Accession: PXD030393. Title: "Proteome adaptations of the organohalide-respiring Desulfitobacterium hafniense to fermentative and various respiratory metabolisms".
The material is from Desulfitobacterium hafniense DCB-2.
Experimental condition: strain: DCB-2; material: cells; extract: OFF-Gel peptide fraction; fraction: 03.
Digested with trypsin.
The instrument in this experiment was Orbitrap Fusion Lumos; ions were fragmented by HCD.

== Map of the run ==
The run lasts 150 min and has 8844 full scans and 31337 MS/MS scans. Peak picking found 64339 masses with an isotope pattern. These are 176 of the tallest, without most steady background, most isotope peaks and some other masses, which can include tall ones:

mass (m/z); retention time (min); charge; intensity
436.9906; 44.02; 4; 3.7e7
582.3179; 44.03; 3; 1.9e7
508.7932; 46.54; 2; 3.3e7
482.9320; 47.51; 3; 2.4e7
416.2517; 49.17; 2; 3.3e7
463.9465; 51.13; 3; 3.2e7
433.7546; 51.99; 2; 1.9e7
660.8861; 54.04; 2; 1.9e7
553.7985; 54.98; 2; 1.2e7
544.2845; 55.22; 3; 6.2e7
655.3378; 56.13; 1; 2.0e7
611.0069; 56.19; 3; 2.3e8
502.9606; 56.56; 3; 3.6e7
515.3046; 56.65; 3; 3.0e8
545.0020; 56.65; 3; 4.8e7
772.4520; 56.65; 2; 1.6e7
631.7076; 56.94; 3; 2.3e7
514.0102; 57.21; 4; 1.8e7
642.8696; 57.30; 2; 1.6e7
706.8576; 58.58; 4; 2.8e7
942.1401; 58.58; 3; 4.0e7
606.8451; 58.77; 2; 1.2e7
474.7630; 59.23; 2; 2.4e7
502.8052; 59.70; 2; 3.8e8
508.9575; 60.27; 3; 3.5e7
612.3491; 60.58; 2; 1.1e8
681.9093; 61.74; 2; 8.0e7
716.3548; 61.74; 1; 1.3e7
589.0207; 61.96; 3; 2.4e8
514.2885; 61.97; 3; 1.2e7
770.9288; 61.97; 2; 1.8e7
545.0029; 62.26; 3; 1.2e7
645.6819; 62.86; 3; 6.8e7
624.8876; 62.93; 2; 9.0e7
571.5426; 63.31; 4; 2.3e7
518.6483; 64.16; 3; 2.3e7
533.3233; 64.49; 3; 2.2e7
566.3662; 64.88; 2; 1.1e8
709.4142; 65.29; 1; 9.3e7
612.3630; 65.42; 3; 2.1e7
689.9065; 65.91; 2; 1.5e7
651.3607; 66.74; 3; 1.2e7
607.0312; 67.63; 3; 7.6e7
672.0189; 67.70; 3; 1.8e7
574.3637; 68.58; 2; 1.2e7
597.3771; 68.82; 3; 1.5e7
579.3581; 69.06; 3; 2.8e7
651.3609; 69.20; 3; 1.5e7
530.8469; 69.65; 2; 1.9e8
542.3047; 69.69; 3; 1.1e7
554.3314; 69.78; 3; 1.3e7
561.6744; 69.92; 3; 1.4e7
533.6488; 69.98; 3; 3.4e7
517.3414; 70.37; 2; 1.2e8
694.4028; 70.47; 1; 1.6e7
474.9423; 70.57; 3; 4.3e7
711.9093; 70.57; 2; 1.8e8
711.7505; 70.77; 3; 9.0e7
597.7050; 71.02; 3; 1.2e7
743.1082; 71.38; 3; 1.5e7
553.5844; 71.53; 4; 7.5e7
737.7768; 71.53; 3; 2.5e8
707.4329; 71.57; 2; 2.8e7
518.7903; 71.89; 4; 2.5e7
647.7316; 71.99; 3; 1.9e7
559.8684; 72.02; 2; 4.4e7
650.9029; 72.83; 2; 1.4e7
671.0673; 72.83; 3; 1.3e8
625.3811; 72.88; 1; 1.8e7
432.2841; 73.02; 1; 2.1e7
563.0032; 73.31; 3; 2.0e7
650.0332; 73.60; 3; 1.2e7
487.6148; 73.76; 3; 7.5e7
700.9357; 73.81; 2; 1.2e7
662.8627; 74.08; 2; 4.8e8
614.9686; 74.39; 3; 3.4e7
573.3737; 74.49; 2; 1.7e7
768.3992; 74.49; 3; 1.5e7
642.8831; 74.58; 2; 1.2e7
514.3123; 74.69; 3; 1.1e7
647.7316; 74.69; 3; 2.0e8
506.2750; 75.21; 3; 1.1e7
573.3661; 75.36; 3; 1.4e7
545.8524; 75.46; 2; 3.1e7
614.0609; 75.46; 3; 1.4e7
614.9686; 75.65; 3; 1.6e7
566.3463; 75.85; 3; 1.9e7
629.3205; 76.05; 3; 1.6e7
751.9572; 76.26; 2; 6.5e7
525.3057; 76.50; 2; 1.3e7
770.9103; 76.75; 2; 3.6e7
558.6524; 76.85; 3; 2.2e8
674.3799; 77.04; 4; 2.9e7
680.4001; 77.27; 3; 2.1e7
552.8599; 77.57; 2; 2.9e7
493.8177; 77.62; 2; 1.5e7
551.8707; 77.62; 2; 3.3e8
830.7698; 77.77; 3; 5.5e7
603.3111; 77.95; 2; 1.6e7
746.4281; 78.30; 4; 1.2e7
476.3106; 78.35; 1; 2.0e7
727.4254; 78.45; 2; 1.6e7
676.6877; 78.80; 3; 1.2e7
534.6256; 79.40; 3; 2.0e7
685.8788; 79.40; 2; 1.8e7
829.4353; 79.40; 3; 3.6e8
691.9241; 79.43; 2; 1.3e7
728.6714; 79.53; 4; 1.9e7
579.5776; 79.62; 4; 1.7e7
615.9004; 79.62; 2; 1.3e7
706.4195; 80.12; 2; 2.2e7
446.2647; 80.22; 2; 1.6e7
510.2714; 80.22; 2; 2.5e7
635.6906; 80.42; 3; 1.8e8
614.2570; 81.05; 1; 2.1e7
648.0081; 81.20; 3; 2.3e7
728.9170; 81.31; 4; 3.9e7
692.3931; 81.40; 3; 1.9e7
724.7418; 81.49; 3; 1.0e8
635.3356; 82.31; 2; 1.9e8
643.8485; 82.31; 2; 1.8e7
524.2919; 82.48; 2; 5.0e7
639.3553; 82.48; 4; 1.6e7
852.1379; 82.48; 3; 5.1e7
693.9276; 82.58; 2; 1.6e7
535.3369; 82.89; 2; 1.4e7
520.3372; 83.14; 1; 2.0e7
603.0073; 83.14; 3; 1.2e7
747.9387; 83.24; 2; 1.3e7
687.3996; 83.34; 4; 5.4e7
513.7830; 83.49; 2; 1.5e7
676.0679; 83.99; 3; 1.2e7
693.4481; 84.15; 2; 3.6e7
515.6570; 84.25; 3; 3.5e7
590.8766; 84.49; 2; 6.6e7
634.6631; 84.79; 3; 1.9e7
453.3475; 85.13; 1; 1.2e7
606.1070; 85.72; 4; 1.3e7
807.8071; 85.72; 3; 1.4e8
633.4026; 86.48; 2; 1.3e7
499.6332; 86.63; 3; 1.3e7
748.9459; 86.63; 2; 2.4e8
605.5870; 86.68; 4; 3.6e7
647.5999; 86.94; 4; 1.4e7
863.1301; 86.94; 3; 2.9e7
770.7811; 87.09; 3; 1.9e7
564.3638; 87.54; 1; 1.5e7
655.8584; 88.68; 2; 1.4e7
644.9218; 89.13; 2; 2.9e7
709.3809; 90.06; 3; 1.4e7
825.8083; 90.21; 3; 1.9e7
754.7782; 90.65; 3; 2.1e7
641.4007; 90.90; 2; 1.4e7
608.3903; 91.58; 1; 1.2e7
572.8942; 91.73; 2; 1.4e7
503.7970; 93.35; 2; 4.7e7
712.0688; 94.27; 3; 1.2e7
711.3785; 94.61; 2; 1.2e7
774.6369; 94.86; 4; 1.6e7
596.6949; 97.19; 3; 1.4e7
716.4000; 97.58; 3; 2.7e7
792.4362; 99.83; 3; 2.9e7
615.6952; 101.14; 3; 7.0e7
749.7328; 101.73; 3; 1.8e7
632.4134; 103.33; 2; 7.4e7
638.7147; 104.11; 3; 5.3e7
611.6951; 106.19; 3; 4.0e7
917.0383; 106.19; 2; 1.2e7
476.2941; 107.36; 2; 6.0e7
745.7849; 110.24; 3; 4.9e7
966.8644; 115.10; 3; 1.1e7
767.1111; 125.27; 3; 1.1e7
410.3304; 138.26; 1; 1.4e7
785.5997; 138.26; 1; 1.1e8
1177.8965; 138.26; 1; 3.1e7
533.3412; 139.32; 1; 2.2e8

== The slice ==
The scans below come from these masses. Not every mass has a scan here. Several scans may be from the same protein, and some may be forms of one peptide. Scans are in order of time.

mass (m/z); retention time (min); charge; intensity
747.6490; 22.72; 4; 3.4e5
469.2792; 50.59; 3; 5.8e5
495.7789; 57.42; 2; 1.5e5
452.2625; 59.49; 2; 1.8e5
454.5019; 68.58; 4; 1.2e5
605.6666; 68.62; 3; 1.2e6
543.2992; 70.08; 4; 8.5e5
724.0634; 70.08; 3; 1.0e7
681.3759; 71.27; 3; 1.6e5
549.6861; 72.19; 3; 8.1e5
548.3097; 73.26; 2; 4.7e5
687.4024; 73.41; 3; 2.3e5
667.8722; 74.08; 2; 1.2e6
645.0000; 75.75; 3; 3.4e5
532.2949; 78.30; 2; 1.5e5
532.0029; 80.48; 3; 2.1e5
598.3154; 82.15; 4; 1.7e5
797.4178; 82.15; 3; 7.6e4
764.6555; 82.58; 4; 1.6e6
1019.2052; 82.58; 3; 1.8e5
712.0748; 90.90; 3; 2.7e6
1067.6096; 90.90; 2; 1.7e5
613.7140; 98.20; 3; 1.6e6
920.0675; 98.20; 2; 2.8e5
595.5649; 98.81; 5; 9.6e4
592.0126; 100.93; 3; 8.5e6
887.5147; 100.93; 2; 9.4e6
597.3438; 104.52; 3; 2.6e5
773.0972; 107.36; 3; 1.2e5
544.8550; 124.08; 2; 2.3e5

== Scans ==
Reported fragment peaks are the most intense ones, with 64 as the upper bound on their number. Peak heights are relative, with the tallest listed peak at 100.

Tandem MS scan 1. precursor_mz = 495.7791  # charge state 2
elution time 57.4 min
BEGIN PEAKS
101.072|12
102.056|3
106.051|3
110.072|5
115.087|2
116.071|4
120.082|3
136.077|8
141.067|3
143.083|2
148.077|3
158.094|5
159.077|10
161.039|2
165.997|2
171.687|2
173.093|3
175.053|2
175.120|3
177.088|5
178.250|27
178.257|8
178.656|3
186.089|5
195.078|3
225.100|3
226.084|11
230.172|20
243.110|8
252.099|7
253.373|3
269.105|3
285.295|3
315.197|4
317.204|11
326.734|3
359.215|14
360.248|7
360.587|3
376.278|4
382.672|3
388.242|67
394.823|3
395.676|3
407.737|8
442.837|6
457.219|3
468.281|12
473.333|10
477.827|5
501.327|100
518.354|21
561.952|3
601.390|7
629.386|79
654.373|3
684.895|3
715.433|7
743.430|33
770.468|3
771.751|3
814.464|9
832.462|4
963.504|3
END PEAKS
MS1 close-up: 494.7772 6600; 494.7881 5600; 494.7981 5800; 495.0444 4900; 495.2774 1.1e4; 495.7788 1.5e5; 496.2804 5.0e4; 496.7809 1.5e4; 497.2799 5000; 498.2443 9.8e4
Interpretation: (+229.16)-SALQNAAS
Probability correct: 0.99
Alternatives: none
Marked peaks:
101.072: imm(Q)
106.051: y1
115.087: internal AA-CO
143.083: internal AA
158.094: internal NA-CO
159.077: y2-H2O
177.088: y2
186.089: internal NA
230.172: intact tag
243.110: internal QN
317.204: b1
360.248: a2
388.242: b2
473.333: a3
501.327: b3
601.390: a4
629.386: b4
715.433: a5
743.430: b5
814.464: b6

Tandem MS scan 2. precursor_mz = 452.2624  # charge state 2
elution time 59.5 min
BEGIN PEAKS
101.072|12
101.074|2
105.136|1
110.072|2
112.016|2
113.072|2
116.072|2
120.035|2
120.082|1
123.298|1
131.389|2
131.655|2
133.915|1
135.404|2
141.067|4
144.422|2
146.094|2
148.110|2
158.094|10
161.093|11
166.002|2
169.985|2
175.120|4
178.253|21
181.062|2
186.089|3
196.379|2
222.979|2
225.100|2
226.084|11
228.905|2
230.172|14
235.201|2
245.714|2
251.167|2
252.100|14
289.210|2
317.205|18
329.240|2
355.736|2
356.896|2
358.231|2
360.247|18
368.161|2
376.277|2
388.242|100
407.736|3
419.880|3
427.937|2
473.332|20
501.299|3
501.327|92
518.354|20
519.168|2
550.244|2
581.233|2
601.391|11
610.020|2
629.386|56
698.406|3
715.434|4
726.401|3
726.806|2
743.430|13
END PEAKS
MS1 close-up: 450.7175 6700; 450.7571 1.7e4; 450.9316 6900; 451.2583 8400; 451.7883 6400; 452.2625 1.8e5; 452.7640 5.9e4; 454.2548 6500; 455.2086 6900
Against scan 1, the neutral mass is about 87.03 Da lighter. Shared peaks include that scan's b1, b2, b3, b4 and b5.
Interpretation: (+229.16)-SALQNAA
Probability correct: 0.85
Alternatives: none
Marked peaks:
101.072: imm(Q)
158.094: internal NA-CO
161.093: y2
186.089: internal NA
230.172: intact tag
289.210: a1
317.205: b1
360.247: a2
388.242: b2
473.332: a3
501.327: b3
601.391: a4
629.386: b4
715.434: a5
726.401: b5-NH3
743.430: b5

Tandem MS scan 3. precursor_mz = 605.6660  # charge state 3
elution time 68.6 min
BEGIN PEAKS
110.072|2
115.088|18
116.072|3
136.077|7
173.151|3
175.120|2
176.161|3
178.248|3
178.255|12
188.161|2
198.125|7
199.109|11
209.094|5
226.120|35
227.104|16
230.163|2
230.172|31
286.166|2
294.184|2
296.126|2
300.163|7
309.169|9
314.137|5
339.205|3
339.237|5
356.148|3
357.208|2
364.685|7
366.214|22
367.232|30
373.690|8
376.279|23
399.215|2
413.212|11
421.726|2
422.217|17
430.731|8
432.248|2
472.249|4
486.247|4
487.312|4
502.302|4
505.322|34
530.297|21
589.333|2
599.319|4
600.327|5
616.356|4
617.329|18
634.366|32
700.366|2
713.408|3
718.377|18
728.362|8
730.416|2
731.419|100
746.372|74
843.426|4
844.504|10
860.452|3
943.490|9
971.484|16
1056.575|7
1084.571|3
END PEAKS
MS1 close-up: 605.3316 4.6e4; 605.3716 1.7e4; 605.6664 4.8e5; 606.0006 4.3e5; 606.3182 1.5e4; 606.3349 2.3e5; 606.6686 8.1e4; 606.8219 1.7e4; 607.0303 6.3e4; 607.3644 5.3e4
Interpretation: (+229.16)-HYSEPQLPEEK(+229.16)
Probability correct: 0.99
Alternatives: none
Marked peaks:
110.072: imm(H)
136.077: imm(Y)
198.125: internal PQ-CO
199.109: internal EP-CO
209.094: internal EP-H2O
226.120: internal PQ
227.104: internal EP
230.172: intact tag
296.126: internal SEP-H2O
300.163: b3-H2O++
309.169: b3++
314.137: internal SEP
339.205: internal PQL
339.237: a1
356.148: internal PEE
357.208: y4-H2O++
364.685: b4-H2O++
366.214: y4++
367.232: b1
373.690: b4++
376.279: y1
413.212: b5-H2O++
422.217: b5++
486.247: b6++
487.312: y2-H2O
502.302: a2
505.322: y2
530.297: b2
589.333: a3
599.319: b3-H2O
616.356: y3-H2O
617.329: b3
634.366: y3
713.408: y4-H2O
718.377: a4
728.362: b4-H2O
731.419: y4
746.372: b4
843.426: b5
844.504: y5
943.490: a6
971.484: b6
1056.575: a7
1084.571: b7

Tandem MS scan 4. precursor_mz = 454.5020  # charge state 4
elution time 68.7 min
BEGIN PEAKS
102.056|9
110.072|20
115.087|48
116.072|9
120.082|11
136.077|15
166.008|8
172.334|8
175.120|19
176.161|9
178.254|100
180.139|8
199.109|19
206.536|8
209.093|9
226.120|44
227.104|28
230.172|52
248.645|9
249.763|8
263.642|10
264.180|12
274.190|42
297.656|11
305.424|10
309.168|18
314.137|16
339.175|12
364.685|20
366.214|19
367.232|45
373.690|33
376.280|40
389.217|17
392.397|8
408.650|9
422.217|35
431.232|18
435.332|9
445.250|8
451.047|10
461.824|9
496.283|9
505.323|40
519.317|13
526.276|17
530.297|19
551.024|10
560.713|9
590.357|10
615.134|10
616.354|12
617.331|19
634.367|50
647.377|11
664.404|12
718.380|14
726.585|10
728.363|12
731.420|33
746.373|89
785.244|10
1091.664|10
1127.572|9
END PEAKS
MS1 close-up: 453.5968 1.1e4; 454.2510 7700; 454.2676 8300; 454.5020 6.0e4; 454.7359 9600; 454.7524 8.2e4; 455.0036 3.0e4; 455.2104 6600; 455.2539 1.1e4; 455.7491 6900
The same neutral mass as scan 3, in a different charge state and at about the same time. The peaks in common include that scan's b4, b4++, b5++, y1, y2, y3, y4 and y4++.
Interpretation: (+229.16)-HYSEPQLPEEK(+229.16)
Probability correct: 0.99
Alternatives: none
Marked peaks:
102.056: imm(E)
110.072: imm(H)
136.077: imm(Y)
199.109: internal EP-CO
209.093: internal EP-H2O
226.120: internal PQ
227.104: internal EP
230.172: intact tag
309.168: b3++
314.137: internal SEP
364.685: b4-H2O++
366.214: y4++
367.232: b1
373.690: b4++
376.280: y1
422.217: b5++
505.323: y2
530.297: b2
616.354: y3-H2O
617.331: b3
634.367: y3
718.380: a4
728.363: b4-H2O
731.420: y4
746.373: b4

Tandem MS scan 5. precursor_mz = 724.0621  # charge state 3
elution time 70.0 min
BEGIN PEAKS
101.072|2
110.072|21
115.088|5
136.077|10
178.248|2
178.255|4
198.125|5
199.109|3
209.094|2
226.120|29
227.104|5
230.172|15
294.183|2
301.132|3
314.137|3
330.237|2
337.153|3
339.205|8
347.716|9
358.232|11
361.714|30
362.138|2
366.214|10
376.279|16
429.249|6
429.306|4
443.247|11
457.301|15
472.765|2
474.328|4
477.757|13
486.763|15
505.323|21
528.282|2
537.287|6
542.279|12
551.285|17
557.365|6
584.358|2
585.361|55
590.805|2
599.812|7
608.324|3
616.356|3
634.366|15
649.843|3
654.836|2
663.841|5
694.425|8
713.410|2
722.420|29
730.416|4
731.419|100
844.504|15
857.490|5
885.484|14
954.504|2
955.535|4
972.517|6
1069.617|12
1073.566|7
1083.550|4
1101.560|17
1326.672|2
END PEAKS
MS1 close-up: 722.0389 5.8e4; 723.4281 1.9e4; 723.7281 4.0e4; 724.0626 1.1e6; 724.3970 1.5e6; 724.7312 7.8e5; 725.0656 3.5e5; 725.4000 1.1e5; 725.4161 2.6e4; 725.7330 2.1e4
Against scan 4, the neutral mass is about 355.19 Da heavier. Recurring here: scan 4's y1, y2, y3, y4 and y4++. Moved by the same mass, divided by the ion's charge: that scan's b1 to 722.420 (b4 here), b2 to 885.484 (b5 here), b3 to 972.517 (b6 here), b3++ to 486.763 (b6++ here), b4 to 1101.560 (b7 here).
Interpretation: (+229.16)-QVQHYSEPQLPEEK(+229.16)
Probability correct: 0.99
Alternatives: none
Marked peaks:
101.072: imm(Q)
110.072: imm(H)
136.077: imm(Y)
198.125: internal PQ-CO
199.109: internal EP-CO
209.094: internal EP-H2O
226.120: internal PQ
227.104: internal EP
230.172: intact tag
301.132: internal HY
314.137: internal SEP
330.237: a1
339.205: internal PQL
358.232: b1
361.714: b4++
366.214: y4++
376.279: y1
429.306: a2
443.247: b5++
457.301: b2
477.757: b6-H2O++
486.763: b6++
505.323: y2
542.279: b7-H2O++
551.285: b7++
557.365: a3
585.361: b3
590.805: b8-H2O++
599.812: b8++
616.356: y3-H2O
634.366: y3
654.836: b9-H2O++
663.841: b9++
694.425: a4
713.410: y4-H2O
722.420: b4
731.419: y4
844.504: y5
857.490: a5
885.484: b5
954.504: b6-H2O
955.535: y6-NH3
972.517: b6
1069.617: y7
1073.566: a7
1083.550: b7-H2O
1101.560: b7
1326.672: b9

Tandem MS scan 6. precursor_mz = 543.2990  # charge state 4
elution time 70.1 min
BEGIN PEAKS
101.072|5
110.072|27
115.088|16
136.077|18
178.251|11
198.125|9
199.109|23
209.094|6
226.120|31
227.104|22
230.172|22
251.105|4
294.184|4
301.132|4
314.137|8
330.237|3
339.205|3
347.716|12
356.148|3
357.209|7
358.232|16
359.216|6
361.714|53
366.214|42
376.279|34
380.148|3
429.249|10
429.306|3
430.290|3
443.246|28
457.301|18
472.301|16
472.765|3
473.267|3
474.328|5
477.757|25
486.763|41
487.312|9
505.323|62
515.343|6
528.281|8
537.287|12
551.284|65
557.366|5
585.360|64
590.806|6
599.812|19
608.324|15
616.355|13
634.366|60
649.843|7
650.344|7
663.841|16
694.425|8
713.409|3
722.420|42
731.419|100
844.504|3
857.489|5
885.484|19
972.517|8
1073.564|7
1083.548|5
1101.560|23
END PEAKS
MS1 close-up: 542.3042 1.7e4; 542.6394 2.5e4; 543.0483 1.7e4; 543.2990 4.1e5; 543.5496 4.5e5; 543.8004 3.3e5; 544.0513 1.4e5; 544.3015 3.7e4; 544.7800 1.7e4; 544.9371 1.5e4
Same neutral mass as scan 5, in a different charge state and at about the same time. Recurring here: scan 5's b8++, b9++, y1, y2, y3, y4, y4++ and y5.
Interpretation: (+229.16)-QVQHYSEPQLPEEK(+229.16)
Probability correct: 0.99
Alternatives: none
Marked peaks:
101.072: imm(Q)
110.072: imm(H)
136.077: imm(Y)
198.125: internal PQ-CO
199.109: internal EP-CO
209.094: internal EP-H2O
226.120: internal PQ
227.104: internal EP
230.172: intact tag
251.105: internal YS
301.132: internal HY
314.137: internal SEP
330.237: a1
339.205: internal PQL
356.148: internal PEE
357.209: y4-H2O++
358.232: b1
361.714: b4++
366.214: y4++
376.279: y1
380.148: internal YSE
429.306: a2
443.246: b5++
457.301: b2
477.757: b6-H2O++
486.763: b6++
487.312: y2-H2O
505.323: y2
551.284: b7++
557.366: a3
585.360: b3
590.806: b8-H2O++
599.812: b8++
616.355: y3-H2O
634.366: y3
663.841: b9++
694.425: a4
713.409: y4-H2O
722.420: b4
731.419: y4
844.504: y5
857.489: a5
885.484: b5
972.517: b6
1073.564: a7
1083.548: b7-H2O
1101.560: b7

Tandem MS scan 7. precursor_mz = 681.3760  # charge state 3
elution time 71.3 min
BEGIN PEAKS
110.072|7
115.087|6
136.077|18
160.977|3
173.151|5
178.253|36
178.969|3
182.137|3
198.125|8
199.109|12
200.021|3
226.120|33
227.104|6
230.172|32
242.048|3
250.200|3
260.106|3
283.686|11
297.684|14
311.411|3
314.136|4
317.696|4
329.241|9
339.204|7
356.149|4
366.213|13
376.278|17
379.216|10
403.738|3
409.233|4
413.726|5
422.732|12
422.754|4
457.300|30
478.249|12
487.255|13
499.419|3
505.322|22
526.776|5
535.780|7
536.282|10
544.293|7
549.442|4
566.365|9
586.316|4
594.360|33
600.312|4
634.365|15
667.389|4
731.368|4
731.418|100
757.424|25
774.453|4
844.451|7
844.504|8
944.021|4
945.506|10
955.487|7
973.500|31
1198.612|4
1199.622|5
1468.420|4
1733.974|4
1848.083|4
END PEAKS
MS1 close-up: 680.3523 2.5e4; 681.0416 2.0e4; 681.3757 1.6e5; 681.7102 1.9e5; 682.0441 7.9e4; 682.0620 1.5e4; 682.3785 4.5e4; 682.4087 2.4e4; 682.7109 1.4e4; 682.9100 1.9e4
Compared with scan 5, the neutral mass is about 128.06 Da lighter. Recurring here: that scan's y1, y2, y3, y4, y4++ and y5. Moved by the same mass, divided by the ion's charge: scan 5's b2 to 329.241 (b1 here), b3 to 457.300 (b2 here), b4 to 594.360 (b3 here), b4++ to 297.684 (b3++ here), b5 to 757.424 (b4 here).
Interpretation: (+229.16)-VQHYSEPQLPEEK(+229.16)
Probability correct: 0.99
Alternatives: none
Marked peaks:
110.072: imm(H)
136.077: imm(Y)
198.125: internal PQ-CO
199.109: internal EP-CO
226.120: internal PQ
227.104: internal EP
230.172: intact tag
297.684: b3++
314.136: internal SEP
329.241: b1
339.204: internal PQL
356.149: internal PEE
366.213: y4++
376.278: y1
379.216: b4++
413.726: b5-H2O++
422.732: b5++
422.754: y5++
457.300: b2
478.249: b6-H2O++
487.255: b6++
505.322: y2
526.776: b7-H2O++
535.780: b7++
566.365: a3
594.360: b3
634.365: y3
731.418: y4
757.424: b4
844.451: b5
844.504: y5
945.506: a6
955.487: b6-H2O
973.500: b6
1198.612: b8
1199.622: b8 iso1

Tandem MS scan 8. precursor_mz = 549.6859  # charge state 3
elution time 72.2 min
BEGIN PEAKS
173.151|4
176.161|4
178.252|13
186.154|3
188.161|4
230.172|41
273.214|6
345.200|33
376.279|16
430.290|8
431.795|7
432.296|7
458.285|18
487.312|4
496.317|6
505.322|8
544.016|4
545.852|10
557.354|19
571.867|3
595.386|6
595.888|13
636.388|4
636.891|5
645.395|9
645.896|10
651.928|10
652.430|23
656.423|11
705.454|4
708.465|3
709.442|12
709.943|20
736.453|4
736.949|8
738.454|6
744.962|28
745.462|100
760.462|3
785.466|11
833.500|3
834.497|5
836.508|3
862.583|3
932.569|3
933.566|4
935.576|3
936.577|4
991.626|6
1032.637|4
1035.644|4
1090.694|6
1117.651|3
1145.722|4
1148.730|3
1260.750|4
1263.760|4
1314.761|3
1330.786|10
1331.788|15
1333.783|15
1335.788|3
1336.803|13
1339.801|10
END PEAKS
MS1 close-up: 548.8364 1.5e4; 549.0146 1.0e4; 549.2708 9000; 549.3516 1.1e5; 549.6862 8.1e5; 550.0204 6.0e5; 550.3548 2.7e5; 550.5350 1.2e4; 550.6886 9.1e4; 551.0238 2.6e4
Interpretation: (+229.16)-DIVVEK(+229.16)EK(+229.16)
Probability correct: 0.99
Alternatives: none
Marked peaks:
230.172: intact tag
345.200: b1
376.279: y1
430.290: a2
431.795: y3++
432.296: y3++ iso1
458.285: b2
487.312: y2-H2O
496.317: y4++
505.322: y2
545.852: y5++
557.354: b3
571.867: b6++
595.386: y6++
636.388: b7++
636.891: b7++ iso1
651.928: y7++
656.423: b4
785.466: b5
862.583: y3
991.626: y4
1090.694: y5

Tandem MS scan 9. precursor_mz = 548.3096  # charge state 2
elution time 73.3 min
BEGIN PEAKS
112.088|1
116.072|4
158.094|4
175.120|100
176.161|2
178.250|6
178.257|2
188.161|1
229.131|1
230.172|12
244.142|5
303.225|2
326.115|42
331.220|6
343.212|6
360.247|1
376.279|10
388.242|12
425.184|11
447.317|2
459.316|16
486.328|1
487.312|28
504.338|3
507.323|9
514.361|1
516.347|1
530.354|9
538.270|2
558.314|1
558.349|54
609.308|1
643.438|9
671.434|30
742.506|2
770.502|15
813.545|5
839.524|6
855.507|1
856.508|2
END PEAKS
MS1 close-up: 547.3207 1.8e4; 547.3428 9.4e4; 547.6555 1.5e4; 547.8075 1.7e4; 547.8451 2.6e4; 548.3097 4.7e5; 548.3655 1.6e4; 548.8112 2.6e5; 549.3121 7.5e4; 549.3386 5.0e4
Interpretation: (+229.16)-TGVAIVC(+47.98)R
Probability correct: 0.90
Alternatives: none
Marked peaks:
112.088: imm(R-NH3)
158.094: y1-NH3
175.120: y1
230.172: intact tag
303.225: a1
326.115: y2
331.220: b1
360.247: a2
388.242: b2
425.184: y3
459.316: a3
487.312: b3
530.354: a4
538.270: y4
558.349: b4
609.308: y5
643.438: a5
671.434: b5
742.506: a6
770.502: b6

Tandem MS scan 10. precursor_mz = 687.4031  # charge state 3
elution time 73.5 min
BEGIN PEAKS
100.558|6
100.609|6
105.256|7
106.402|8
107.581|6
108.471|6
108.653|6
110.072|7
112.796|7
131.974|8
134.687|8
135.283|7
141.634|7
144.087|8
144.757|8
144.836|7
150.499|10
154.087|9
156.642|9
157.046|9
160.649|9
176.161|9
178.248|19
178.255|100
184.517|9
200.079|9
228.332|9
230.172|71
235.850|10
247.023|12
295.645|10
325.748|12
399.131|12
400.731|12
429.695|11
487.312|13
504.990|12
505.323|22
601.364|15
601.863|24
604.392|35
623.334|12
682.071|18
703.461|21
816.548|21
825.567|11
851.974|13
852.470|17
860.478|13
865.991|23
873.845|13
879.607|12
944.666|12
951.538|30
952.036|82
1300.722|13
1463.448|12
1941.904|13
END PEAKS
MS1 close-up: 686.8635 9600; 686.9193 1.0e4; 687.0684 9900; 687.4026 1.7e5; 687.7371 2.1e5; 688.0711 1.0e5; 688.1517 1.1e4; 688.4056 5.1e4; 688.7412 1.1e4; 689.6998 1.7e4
Interpretation: (+229.16)-TGVGSVENRDIVVEK(+229.16)
Probability correct: 0.90
Alternatives: none
Marked peaks:
230.172: intact tag
487.312: b3
505.323: y2
601.364: y8++
604.392: y3
703.461: y4
816.548: y5

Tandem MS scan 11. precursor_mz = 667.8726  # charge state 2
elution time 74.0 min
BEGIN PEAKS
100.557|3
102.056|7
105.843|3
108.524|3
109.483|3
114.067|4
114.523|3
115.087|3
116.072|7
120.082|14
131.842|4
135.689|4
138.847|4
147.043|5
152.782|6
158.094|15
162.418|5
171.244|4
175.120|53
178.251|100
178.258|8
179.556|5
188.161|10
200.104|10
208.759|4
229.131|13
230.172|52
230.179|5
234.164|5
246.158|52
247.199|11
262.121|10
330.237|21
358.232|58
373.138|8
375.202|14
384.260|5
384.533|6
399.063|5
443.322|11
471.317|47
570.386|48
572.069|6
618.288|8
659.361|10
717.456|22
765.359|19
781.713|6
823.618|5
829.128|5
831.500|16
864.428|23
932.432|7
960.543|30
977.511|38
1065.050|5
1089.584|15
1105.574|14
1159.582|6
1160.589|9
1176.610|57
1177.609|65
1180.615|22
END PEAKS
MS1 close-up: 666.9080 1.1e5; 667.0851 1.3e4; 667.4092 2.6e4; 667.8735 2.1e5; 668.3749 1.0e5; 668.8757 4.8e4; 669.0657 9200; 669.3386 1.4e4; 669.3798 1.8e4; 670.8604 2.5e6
Interpretation: (+229.16)-QIVFNEEAR
Probability correct: 0.99
Alternatives: none
Marked peaks:
102.056: imm(E)
120.082: imm(F)
158.094: y1-NH3
175.120: y1
229.131: y2-NH3
230.172: intact tag
246.158: y2
262.121: internal FN
330.237: a1
358.232: b1
373.138: internal NEE
375.202: y3
443.322: a2
471.317: b2
570.386: b3
618.288: y5
659.361: prec-NH3++
717.456: b4
765.359: y6
831.500: b5
864.428: y7
960.543: b6
977.511: y8
1089.584: b7

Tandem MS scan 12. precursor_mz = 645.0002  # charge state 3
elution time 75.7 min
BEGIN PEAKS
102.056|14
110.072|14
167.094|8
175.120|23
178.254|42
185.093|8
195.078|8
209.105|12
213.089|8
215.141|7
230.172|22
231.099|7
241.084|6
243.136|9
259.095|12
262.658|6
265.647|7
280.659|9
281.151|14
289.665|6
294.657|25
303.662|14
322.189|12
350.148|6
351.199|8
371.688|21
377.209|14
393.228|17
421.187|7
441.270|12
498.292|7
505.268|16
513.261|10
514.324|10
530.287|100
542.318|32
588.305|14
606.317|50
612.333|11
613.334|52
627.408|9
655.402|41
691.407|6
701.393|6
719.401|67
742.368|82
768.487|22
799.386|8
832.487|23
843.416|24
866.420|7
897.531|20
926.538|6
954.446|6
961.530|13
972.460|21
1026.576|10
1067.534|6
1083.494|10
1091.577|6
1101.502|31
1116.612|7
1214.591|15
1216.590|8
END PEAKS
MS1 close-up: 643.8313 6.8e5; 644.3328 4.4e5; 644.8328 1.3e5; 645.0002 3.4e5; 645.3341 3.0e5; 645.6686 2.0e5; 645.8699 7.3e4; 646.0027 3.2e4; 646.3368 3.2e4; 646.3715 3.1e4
Interpretation: (+229.16)-M(+15.99)QTLIEETPDHAFR
Probability correct: 0.99
Alternatives: none
Marked peaks:
102.056: imm(E)
110.072: imm(H)
175.120: y1
185.093: internal PD-CO
209.105: internal HA
213.089: internal PD
215.141: internal TL
230.172: intact tag
231.099: internal ET
241.084: internal EE-H2O
243.136: internal IE
259.095: internal EE
265.647: y4++
322.189: y2
350.148: internal PDH
371.688: y6++
377.209: b1
393.228: y3
421.187: internal PDHA
441.270: b2-CH4SO
505.268: b2
513.261: y4-NH3
530.287: y4
542.318: b3-CH4SO
588.305: b3-H2O
606.317: b3
655.402: b4-CH4SO
691.407: a4
701.393: b4-H2O
719.401: b4
742.368: y6
768.487: b5-CH4SO
832.487: b5
843.416: y7
897.531: b6-CH4SO
954.446: y8-H2O
961.530: b6
972.460: y8
1026.576: b7-CH4SO
1083.494: y9-H2O
1101.502: y9
1214.591: y10

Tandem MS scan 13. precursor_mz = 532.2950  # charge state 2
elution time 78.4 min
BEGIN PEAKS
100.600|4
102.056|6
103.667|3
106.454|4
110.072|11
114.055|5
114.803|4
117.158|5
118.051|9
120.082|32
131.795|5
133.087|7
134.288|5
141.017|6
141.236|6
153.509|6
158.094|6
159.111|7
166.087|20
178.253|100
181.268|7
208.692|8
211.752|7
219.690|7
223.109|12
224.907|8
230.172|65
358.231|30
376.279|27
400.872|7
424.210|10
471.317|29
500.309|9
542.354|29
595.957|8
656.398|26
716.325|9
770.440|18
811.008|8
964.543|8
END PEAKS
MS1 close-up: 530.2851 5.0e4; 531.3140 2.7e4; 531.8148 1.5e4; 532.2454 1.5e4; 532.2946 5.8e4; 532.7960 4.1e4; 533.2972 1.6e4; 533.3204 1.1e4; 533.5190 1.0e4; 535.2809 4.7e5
Interpretation: (+229.16)-QIANNAGF
Probability correct: 0.99
Alternatives: none
Marked peaks:
120.082: imm(F)
166.087: y1
223.109: y2
230.172: intact tag
358.231: b1
471.317: b2
542.354: b3
656.398: b4
770.440: b5

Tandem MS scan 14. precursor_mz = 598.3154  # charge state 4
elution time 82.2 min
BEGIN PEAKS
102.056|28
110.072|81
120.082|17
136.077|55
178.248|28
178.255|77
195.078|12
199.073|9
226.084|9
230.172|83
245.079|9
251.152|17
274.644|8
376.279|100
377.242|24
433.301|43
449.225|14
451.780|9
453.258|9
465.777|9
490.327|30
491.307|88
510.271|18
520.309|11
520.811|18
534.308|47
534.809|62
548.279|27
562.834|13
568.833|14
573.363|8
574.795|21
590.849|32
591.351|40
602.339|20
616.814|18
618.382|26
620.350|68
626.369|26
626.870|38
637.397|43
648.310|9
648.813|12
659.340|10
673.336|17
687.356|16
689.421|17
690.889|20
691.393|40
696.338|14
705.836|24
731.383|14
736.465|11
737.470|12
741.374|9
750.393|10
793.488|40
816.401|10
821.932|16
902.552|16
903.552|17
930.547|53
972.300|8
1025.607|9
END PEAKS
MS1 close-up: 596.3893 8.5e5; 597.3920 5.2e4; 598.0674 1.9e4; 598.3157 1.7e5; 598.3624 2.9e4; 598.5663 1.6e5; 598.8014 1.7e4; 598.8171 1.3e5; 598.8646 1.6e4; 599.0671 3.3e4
Interpretation: (+229.16)-FIFVGHHLAEM(+15.99)NEEDK(+229.16)
Probability correct: 0.99
Alternatives: none
Marked peaks:
102.056: imm(E)
110.072: imm(H)
120.082: imm(F)
230.172: intact tag
245.079: internal ED
251.152: internal HL
376.279: y1
377.242: b1
465.777: b6++
490.327: b2
491.307: y2
534.308: b7++
534.809: b7++ iso1
590.849: b8++
591.351: b8++ iso1
602.339: y3-H2O
620.350: y3
626.369: b9++
626.870: b9++ iso1
637.397: b3
690.889: b10++
731.383: y4-H2O
736.465: b4
793.488: b5
902.552: a6
903.552: a6 iso1
930.547: b6

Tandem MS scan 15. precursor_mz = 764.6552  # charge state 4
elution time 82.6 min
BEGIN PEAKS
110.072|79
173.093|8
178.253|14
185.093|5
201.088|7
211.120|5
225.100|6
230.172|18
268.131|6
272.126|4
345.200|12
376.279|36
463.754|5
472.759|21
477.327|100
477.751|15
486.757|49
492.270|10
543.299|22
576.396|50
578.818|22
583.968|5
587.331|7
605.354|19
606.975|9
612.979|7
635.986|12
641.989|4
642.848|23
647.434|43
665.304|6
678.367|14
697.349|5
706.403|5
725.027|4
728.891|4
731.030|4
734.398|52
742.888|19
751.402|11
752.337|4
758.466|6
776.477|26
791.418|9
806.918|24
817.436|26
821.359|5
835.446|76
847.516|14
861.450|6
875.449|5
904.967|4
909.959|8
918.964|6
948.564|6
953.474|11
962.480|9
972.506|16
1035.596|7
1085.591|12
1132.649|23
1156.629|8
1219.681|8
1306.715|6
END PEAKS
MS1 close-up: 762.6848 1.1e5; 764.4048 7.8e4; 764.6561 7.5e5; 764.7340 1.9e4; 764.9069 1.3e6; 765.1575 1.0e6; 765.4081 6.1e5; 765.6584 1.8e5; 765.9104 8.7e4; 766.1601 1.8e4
Interpretation: (+229.16)-DFLETHLAQAEQHSSPSTAEAVTK(+229.16)
Probability correct: 0.99
Alternatives: none
Marked peaks:
110.072: imm(H)
173.093: internal TA
185.093: internal SP
201.088: internal AE
225.100: internal HS
230.172: intact tag
272.126: internal SSP
345.200: b1
376.279: y1
477.327: y2
477.751: b6-H2O++
486.757: b6++
492.270: b2
543.299: b7++
576.396: y3
578.818: b8++
583.968: b13+++
605.354: b3
612.979: b14+++
641.989: b15+++
642.848: b9++
647.434: y4
678.367: b10++
706.403: a4
734.398: b4
742.888: b11++
758.466: y5-H2O
776.477: y5
806.918: b12++
817.436: b5-H2O
835.446: b5
847.516: y6
875.449: b13++
909.959: b14-H2O++
918.964: b14++
948.564: y7
953.474: b15-H2O++
962.480: b15++
972.506: b6
1035.596: y8
1085.591: b7
1132.649: y9
1156.629: b8
1219.681: y10
1306.715: y11

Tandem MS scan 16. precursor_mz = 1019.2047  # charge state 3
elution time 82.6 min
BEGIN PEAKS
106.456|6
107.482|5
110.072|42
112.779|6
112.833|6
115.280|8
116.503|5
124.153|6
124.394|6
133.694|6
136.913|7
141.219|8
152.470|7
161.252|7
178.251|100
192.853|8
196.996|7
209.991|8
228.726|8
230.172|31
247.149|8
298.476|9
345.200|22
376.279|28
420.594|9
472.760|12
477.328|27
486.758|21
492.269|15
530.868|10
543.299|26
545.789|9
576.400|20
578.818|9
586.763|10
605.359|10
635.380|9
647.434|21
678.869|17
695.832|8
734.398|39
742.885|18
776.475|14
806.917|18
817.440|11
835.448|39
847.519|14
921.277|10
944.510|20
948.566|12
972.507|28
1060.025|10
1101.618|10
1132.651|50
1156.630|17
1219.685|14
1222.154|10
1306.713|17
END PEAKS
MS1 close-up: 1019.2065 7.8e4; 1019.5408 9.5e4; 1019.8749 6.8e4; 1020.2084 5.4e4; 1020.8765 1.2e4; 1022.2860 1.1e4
Same neutral mass as scan 15, in a different charge state and at about the same time. Shared peaks include scan 15's y3, y4, y5, y6, y7, y9, y10 and y11.
Interpretation: (+229.16)-DFLETHLAQAEQHSSPSTAEAVTK(+229.16)
Probability correct: 0.99
Alternatives: none
Marked peaks:
110.072: imm(H)
230.172: intact tag
345.200: b1
376.279: y1
477.328: y2
486.758: b6++
492.269: b2
543.299: b7++
576.400: y3
578.818: b8++
605.359: b3
647.434: y4
734.398: b4
742.885: b11++
776.475: y5
806.917: b12++
817.440: b5-H2O
835.448: b5
847.519: y6
944.510: a6
948.566: y7
972.507: b6
1132.651: y9
1156.630: b8
1219.685: y10
1306.713: y11

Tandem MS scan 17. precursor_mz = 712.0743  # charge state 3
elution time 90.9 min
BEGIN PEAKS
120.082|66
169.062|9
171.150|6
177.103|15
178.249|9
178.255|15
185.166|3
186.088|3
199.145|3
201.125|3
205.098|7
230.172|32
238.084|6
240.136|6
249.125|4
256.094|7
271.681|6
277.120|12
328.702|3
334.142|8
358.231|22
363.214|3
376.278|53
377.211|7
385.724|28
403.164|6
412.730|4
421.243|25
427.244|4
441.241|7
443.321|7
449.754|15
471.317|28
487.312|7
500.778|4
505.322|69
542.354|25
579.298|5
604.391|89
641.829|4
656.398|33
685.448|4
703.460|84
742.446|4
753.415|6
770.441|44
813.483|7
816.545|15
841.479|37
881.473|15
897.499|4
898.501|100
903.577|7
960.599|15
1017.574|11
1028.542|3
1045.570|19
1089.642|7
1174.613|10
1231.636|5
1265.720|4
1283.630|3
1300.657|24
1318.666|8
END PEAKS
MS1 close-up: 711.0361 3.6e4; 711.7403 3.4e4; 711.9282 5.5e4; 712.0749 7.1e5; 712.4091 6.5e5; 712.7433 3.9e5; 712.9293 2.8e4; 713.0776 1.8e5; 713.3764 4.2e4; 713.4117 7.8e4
Compared with scan 13, this peptide measures about 1070.63 Da heavier. The peaks in common include scan 13's b1, b2, b3, b4 and b5.
Interpretation: (+229.16)-QIANNAGFEGSIVVEK(+229.16)
Probability correct: 0.99
Alternatives: none
Marked peaks:
120.082: imm(F)
171.150: internal VV-CO
177.103: internal GF-CO
186.088: internal AN
199.145: internal VV
201.125: internal SI
205.098: internal GF
230.172: intact tag
249.125: internal FE-CO
277.120: internal FE
334.142: internal GFE
358.231: b1
376.278: y1
443.321: a2
471.317: b2
487.312: y2-H2O
505.322: y2
542.354: b3
604.391: y3
656.398: b4
685.448: y4-H2O
703.460: y4
742.446: a5
753.415: b5-NH3
770.441: b5
813.483: a6
816.545: y5
841.479: b6
881.473: b7-NH3
898.501: b7
903.577: y6
960.599: y7
1017.574: a8
1028.542: b8-NH3
1045.570: b8
1089.642: y8
1174.613: b9
1231.636: b10
1300.657: b11-H2O
1318.666: b11

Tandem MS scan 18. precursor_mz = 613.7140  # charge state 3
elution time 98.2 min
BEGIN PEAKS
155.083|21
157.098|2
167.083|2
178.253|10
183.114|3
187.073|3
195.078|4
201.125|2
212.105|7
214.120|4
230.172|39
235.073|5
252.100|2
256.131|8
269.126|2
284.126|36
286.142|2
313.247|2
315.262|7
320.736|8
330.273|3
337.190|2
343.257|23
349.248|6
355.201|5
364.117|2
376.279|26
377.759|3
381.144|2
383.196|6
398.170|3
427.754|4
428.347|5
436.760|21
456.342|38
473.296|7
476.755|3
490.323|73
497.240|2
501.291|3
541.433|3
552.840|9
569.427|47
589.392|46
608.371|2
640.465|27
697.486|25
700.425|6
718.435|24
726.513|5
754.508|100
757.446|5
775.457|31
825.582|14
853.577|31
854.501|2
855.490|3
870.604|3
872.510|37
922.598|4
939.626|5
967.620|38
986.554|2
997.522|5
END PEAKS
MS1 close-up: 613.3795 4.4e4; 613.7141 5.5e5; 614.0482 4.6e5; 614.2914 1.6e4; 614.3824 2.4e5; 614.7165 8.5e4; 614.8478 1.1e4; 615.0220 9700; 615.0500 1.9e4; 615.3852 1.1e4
Interpretation: (+229.16)-LLLAGGVNPGEVNK(+229.16)
Probability correct: 0.99
Alternatives: none
Marked peaks:
155.083: internal PG
157.098: internal GV
187.073: internal GE
212.105: internal NP
214.120: internal VN
230.172: intact tag
269.126: internal NPG
284.126: internal PGE
286.142: internal GEV
315.262: a1
343.257: b1
376.279: y1
383.196: internal PGEV
398.170: internal NPGE
427.754: y6-H2O++
428.347: a2
436.760: y6++
456.342: b2
473.296: y2-NH3
490.323: y2
497.240: internal PGEVN
541.433: a3
569.427: b3
589.392: y3
640.465: b4
697.486: b5
700.425: y4-H2O
718.435: y4
726.513: a6
754.508: b6
757.446: y5-H2O
775.457: y5
825.582: a7
853.577: b7
854.501: y6-H2O
855.490: y6-NH3
872.510: y6
939.626: a8
967.620: b8
986.554: y7

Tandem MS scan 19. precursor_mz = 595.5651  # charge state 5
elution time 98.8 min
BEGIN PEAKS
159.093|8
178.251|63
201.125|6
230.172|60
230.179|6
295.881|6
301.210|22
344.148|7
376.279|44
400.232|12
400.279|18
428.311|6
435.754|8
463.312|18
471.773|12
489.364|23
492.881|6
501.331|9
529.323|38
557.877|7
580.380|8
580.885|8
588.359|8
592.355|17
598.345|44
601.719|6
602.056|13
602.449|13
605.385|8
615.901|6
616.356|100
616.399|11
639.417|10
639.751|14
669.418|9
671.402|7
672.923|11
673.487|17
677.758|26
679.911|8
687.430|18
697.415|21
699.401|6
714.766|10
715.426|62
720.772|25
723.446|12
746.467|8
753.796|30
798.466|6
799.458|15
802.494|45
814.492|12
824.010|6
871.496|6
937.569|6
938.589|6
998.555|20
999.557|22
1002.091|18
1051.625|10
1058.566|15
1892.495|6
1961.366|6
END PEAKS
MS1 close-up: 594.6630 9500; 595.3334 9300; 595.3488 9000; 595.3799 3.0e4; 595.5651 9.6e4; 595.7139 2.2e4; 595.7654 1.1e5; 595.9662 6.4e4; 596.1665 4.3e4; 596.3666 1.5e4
Interpretation: (+229.16)-AVESVVEDIK(+229.16)TNAK(+229.16)PIESK(+229.16)
Probability correct: 0.99
Alternatives: none
Marked peaks:
230.172: intact tag
301.210: b1
344.148: internal VED
376.279: y1
400.279: b2
463.312: y2
501.331: a3
529.323: b3
580.380: y6++
580.885: y6++ iso1
588.359: a4
592.355: y3
598.345: b4-H2O
601.719: y10+++
615.901: y7++
616.356: b4
639.417: y11+++
639.751: y11+++ iso1
672.923: y8++
677.758: y12+++
687.430: y4-H2O
697.415: b5-H2O
715.426: b5
720.772: y13+++
723.446: y9++
753.796: y14+++
802.494: y5
814.492: b6
1058.566: b8

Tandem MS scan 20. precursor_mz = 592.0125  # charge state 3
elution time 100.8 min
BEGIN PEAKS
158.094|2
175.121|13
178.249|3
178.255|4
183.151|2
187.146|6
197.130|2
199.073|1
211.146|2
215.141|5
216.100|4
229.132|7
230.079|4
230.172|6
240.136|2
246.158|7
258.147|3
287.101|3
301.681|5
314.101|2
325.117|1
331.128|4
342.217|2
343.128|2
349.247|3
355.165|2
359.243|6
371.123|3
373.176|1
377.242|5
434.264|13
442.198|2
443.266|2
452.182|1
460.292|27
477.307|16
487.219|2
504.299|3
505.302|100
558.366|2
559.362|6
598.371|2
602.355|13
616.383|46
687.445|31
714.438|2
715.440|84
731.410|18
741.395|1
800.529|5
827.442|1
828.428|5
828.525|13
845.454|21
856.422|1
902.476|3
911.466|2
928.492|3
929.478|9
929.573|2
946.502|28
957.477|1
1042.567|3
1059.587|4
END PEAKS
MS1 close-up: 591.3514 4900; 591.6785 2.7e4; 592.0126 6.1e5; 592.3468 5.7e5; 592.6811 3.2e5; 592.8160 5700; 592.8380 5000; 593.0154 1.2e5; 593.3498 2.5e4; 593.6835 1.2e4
Interpretation: (+229.16)-FGAPLITNDGVTIAR
Probability correct: 0.99
Alternatives: none
Marked peaks:
158.094: y1-NH3
175.121: y1
183.151: internal PL-CO
187.146: internal IT-CO
197.130: internal IT-H2O
211.146: internal PL
215.141: internal IT
216.100: internal TN
229.132: y2-NH3
230.079: internal ND
230.172: intact tag
240.136: internal GVT-H2O
246.158: y2
258.147: internal GVT
287.101: internal NDG
331.128: internal TND
342.217: y3-NH3
349.247: a1
359.243: y3
373.176: internal DGVT
377.242: b1
434.264: b2
443.266: y4-NH3
460.292: y4
477.307: a3
505.302: b3
559.362: y5
598.371: y6-H2O
602.355: b4
616.383: y6
687.445: a5
715.440: b5
731.410: y7
800.529: a6
827.442: y8-H2O
828.428: y8-NH3
828.525: b6
845.454: y8
928.492: y9-H2O
929.478: y9-NH3
929.573: b7
946.502: y9
1042.567: y10-NH3
1059.587: y10

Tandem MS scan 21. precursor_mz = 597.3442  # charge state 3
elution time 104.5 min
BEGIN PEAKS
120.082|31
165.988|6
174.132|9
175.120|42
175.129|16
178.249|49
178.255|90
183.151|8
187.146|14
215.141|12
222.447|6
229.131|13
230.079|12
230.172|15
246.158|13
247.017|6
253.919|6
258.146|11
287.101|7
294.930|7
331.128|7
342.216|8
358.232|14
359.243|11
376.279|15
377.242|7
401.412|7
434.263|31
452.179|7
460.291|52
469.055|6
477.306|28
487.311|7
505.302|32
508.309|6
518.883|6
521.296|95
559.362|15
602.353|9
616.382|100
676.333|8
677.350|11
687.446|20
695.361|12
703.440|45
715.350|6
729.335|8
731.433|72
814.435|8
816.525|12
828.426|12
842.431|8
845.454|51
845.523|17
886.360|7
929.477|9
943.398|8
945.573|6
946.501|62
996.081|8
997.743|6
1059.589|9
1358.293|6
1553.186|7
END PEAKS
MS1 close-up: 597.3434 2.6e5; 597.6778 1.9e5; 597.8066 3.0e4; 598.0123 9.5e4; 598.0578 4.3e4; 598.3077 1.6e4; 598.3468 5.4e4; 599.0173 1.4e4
Compared with scan 20, the neutral mass is about 16.00 Da heavier. The peaks in common include that scan's y2, y3, y4, y5, y6, y8, y9 and y10. Moved by the same mass: scan 20's b5 to 731.433, b7 to 945.573.
Interpretation: (+229.16)-FGAP(+15.99)LITNDGVTIAR
Probability correct: 0.55
Alternatives: none
Marked peaks:
120.082: imm(F)
175.120: y1
187.146: internal IT-CO
215.141: internal IT
229.131: y2-NH3
230.079: internal ND
230.172: intact tag
246.158: y2
258.146: internal GVT
287.101: internal NDG
331.128: internal TND
342.216: y3-NH3
359.243: y3
377.242: b1
434.263: b2
460.291: y4
477.306: a3
505.302: b3
521.296: y10-H2O++
559.362: y5
616.382: y6
703.440: a5
731.433: b5
828.426: y8-NH3
845.454: y8
929.477: y9-NH3
945.573: b7
946.501: y9
1059.589: y10

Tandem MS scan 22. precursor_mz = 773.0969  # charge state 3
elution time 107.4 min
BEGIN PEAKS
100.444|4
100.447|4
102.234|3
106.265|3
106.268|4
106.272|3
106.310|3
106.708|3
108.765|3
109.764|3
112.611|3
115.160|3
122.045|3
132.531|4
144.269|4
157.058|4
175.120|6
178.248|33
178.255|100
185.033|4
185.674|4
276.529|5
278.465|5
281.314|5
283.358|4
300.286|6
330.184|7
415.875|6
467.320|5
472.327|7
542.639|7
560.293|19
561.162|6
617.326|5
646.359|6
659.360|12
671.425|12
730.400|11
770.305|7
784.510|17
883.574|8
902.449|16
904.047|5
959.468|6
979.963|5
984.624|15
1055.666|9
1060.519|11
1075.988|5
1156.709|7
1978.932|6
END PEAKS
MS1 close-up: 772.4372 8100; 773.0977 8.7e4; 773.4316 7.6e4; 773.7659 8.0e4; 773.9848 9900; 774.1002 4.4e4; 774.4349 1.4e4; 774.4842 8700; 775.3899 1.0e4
Interpretation: (+229.16)-TNDVAGDGTTTATVLAQAIIR
Probability correct: 0.99
Alternatives: none
Marked peaks:
175.120: y1
472.327: y4
560.293: b3
659.360: b4
671.425: y6
730.400: b5
784.510: y7
883.574: y8
902.449: b7
959.468: b8
984.624: y9
1055.666: y10
1060.519: b9
1156.709: y11

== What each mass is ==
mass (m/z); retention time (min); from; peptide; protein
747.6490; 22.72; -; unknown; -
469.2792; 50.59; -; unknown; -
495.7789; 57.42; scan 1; (+229.16)-SALQNAAS; groEL
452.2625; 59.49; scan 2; (+229.16)-SALQNAA; groEL
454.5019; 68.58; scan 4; (+229.16)-HYSEPQLPEEK(+229.16); NMT1/THI5 like domain protein (B8FW73)
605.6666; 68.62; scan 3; (+229.16)-HYSEPQLPEEK(+229.16); NMT1/THI5 like domain protein (B8FW73)
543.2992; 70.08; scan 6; (+229.16)-QVQHYSEPQLPEEK(+229.16); NMT1/THI5 like domain protein (B8FW73)
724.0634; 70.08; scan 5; (+229.16)-QVQHYSEPQLPEEK(+229.16); NMT1/THI5 like domain protein (B8FW73)
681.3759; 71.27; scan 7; (+229.16)-VQHYSEPQLPEEK(+229.16); NMT1/THI5 like domain protein (B8FW73)
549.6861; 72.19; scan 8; (+229.16)-DIVVEK(+229.16)EK(+229.16); Preprotein translocase, YajC subunit (B8FQV1)
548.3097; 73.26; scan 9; (+229.16)-TGVAIVC(+47.98)R; groEL
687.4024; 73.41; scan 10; (+229.16)-TGVGSVENRDIVVEK(+229.16); Preprotein translocase, YajC subunit (B8FQV1)
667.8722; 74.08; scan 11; (+229.16)-QIVFNEEAR; groEL
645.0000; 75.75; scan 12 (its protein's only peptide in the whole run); (+229.16)-M(+15.99)QTLIEETPDHAFR; Flagellar protein FliT (B8FTS8) (rests on one peptide)
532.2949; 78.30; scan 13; (+229.16)-QIANNAGF; groEL
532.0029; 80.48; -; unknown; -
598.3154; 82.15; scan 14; (+229.16)-FIFVGHHLAEM(+15.99)NEEDK(+229.16); pheA
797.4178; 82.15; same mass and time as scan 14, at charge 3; (+229.16)-FIFVGHHLAEM(+15.99)NEEDK(+229.16); pheA
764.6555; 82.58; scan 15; (+229.16)-DFLETHLAQAEQHSSPSTAEAVTK(+229.16); pheA
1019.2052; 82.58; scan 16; (+229.16)-DFLETHLAQAEQHSSPSTAEAVTK(+229.16); pheA
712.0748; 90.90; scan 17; (+229.16)-QIANNAGFEGSIVVEK(+229.16); groEL
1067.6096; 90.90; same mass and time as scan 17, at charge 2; (+229.16)-QIANNAGFEGSIVVEK(+229.16); groEL
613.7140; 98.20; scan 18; (+229.16)-LLLAGGVNPGEVNK(+229.16); NMT1/THI5 like domain protein (B8FW73)
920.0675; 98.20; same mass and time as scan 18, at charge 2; (+229.16)-LLLAGGVNPGEVNK(+229.16); NMT1/THI5 like domain protein (B8FW73)
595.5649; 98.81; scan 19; (+229.16)-AVESVVEDIK(+229.16)TNAK(+229.16)PIESK(+229.16); groEL
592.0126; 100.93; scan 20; (+229.16)-FGAPLITNDGVTIAR; groEL
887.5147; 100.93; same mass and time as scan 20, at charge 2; (+229.16)-FGAPLITNDGVTIAR; groEL
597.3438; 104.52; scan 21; (+229.16)-FGAP(+15.99)LITNDGVTIAR (uncertain); groEL, if the peptide is right
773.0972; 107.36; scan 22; (+229.16)-TNDVAGDGTTTATVLAQAIIR; groEL
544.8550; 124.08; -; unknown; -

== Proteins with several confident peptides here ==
- Scans 1, 2, 9, 11, 13, 17, 19, 20 and 22: 9 peptides of Chaperonin GroEL (groEL, B8FNT7). These scans cover residues 4-12, 43-57, 80-100, 122-140, 435-442, 450-465 and 499-506 of its 544 residues. Scan 21 may belong here too.
- Scans 3, 4, 5, 6, 7 and 18: 4 peptides of NMT1/THI5 like domain protein (Dhaf_2659, B8FW73). These scans cover residues 161-174 and 281-294 of its 324 residues.
- Scans 8 and 10: 2 peptides of Preprotein translocase, YajC subunit (Dhaf_3621, B8FQV1). These scans cover residues 80-96 of its 118 residues.
- Scans 14, 15 and 16: 2 peptides of Prephenate dehydratase (pheA, B8G013). These scans cover residues 121-144 and 184-199 of its 286 residues.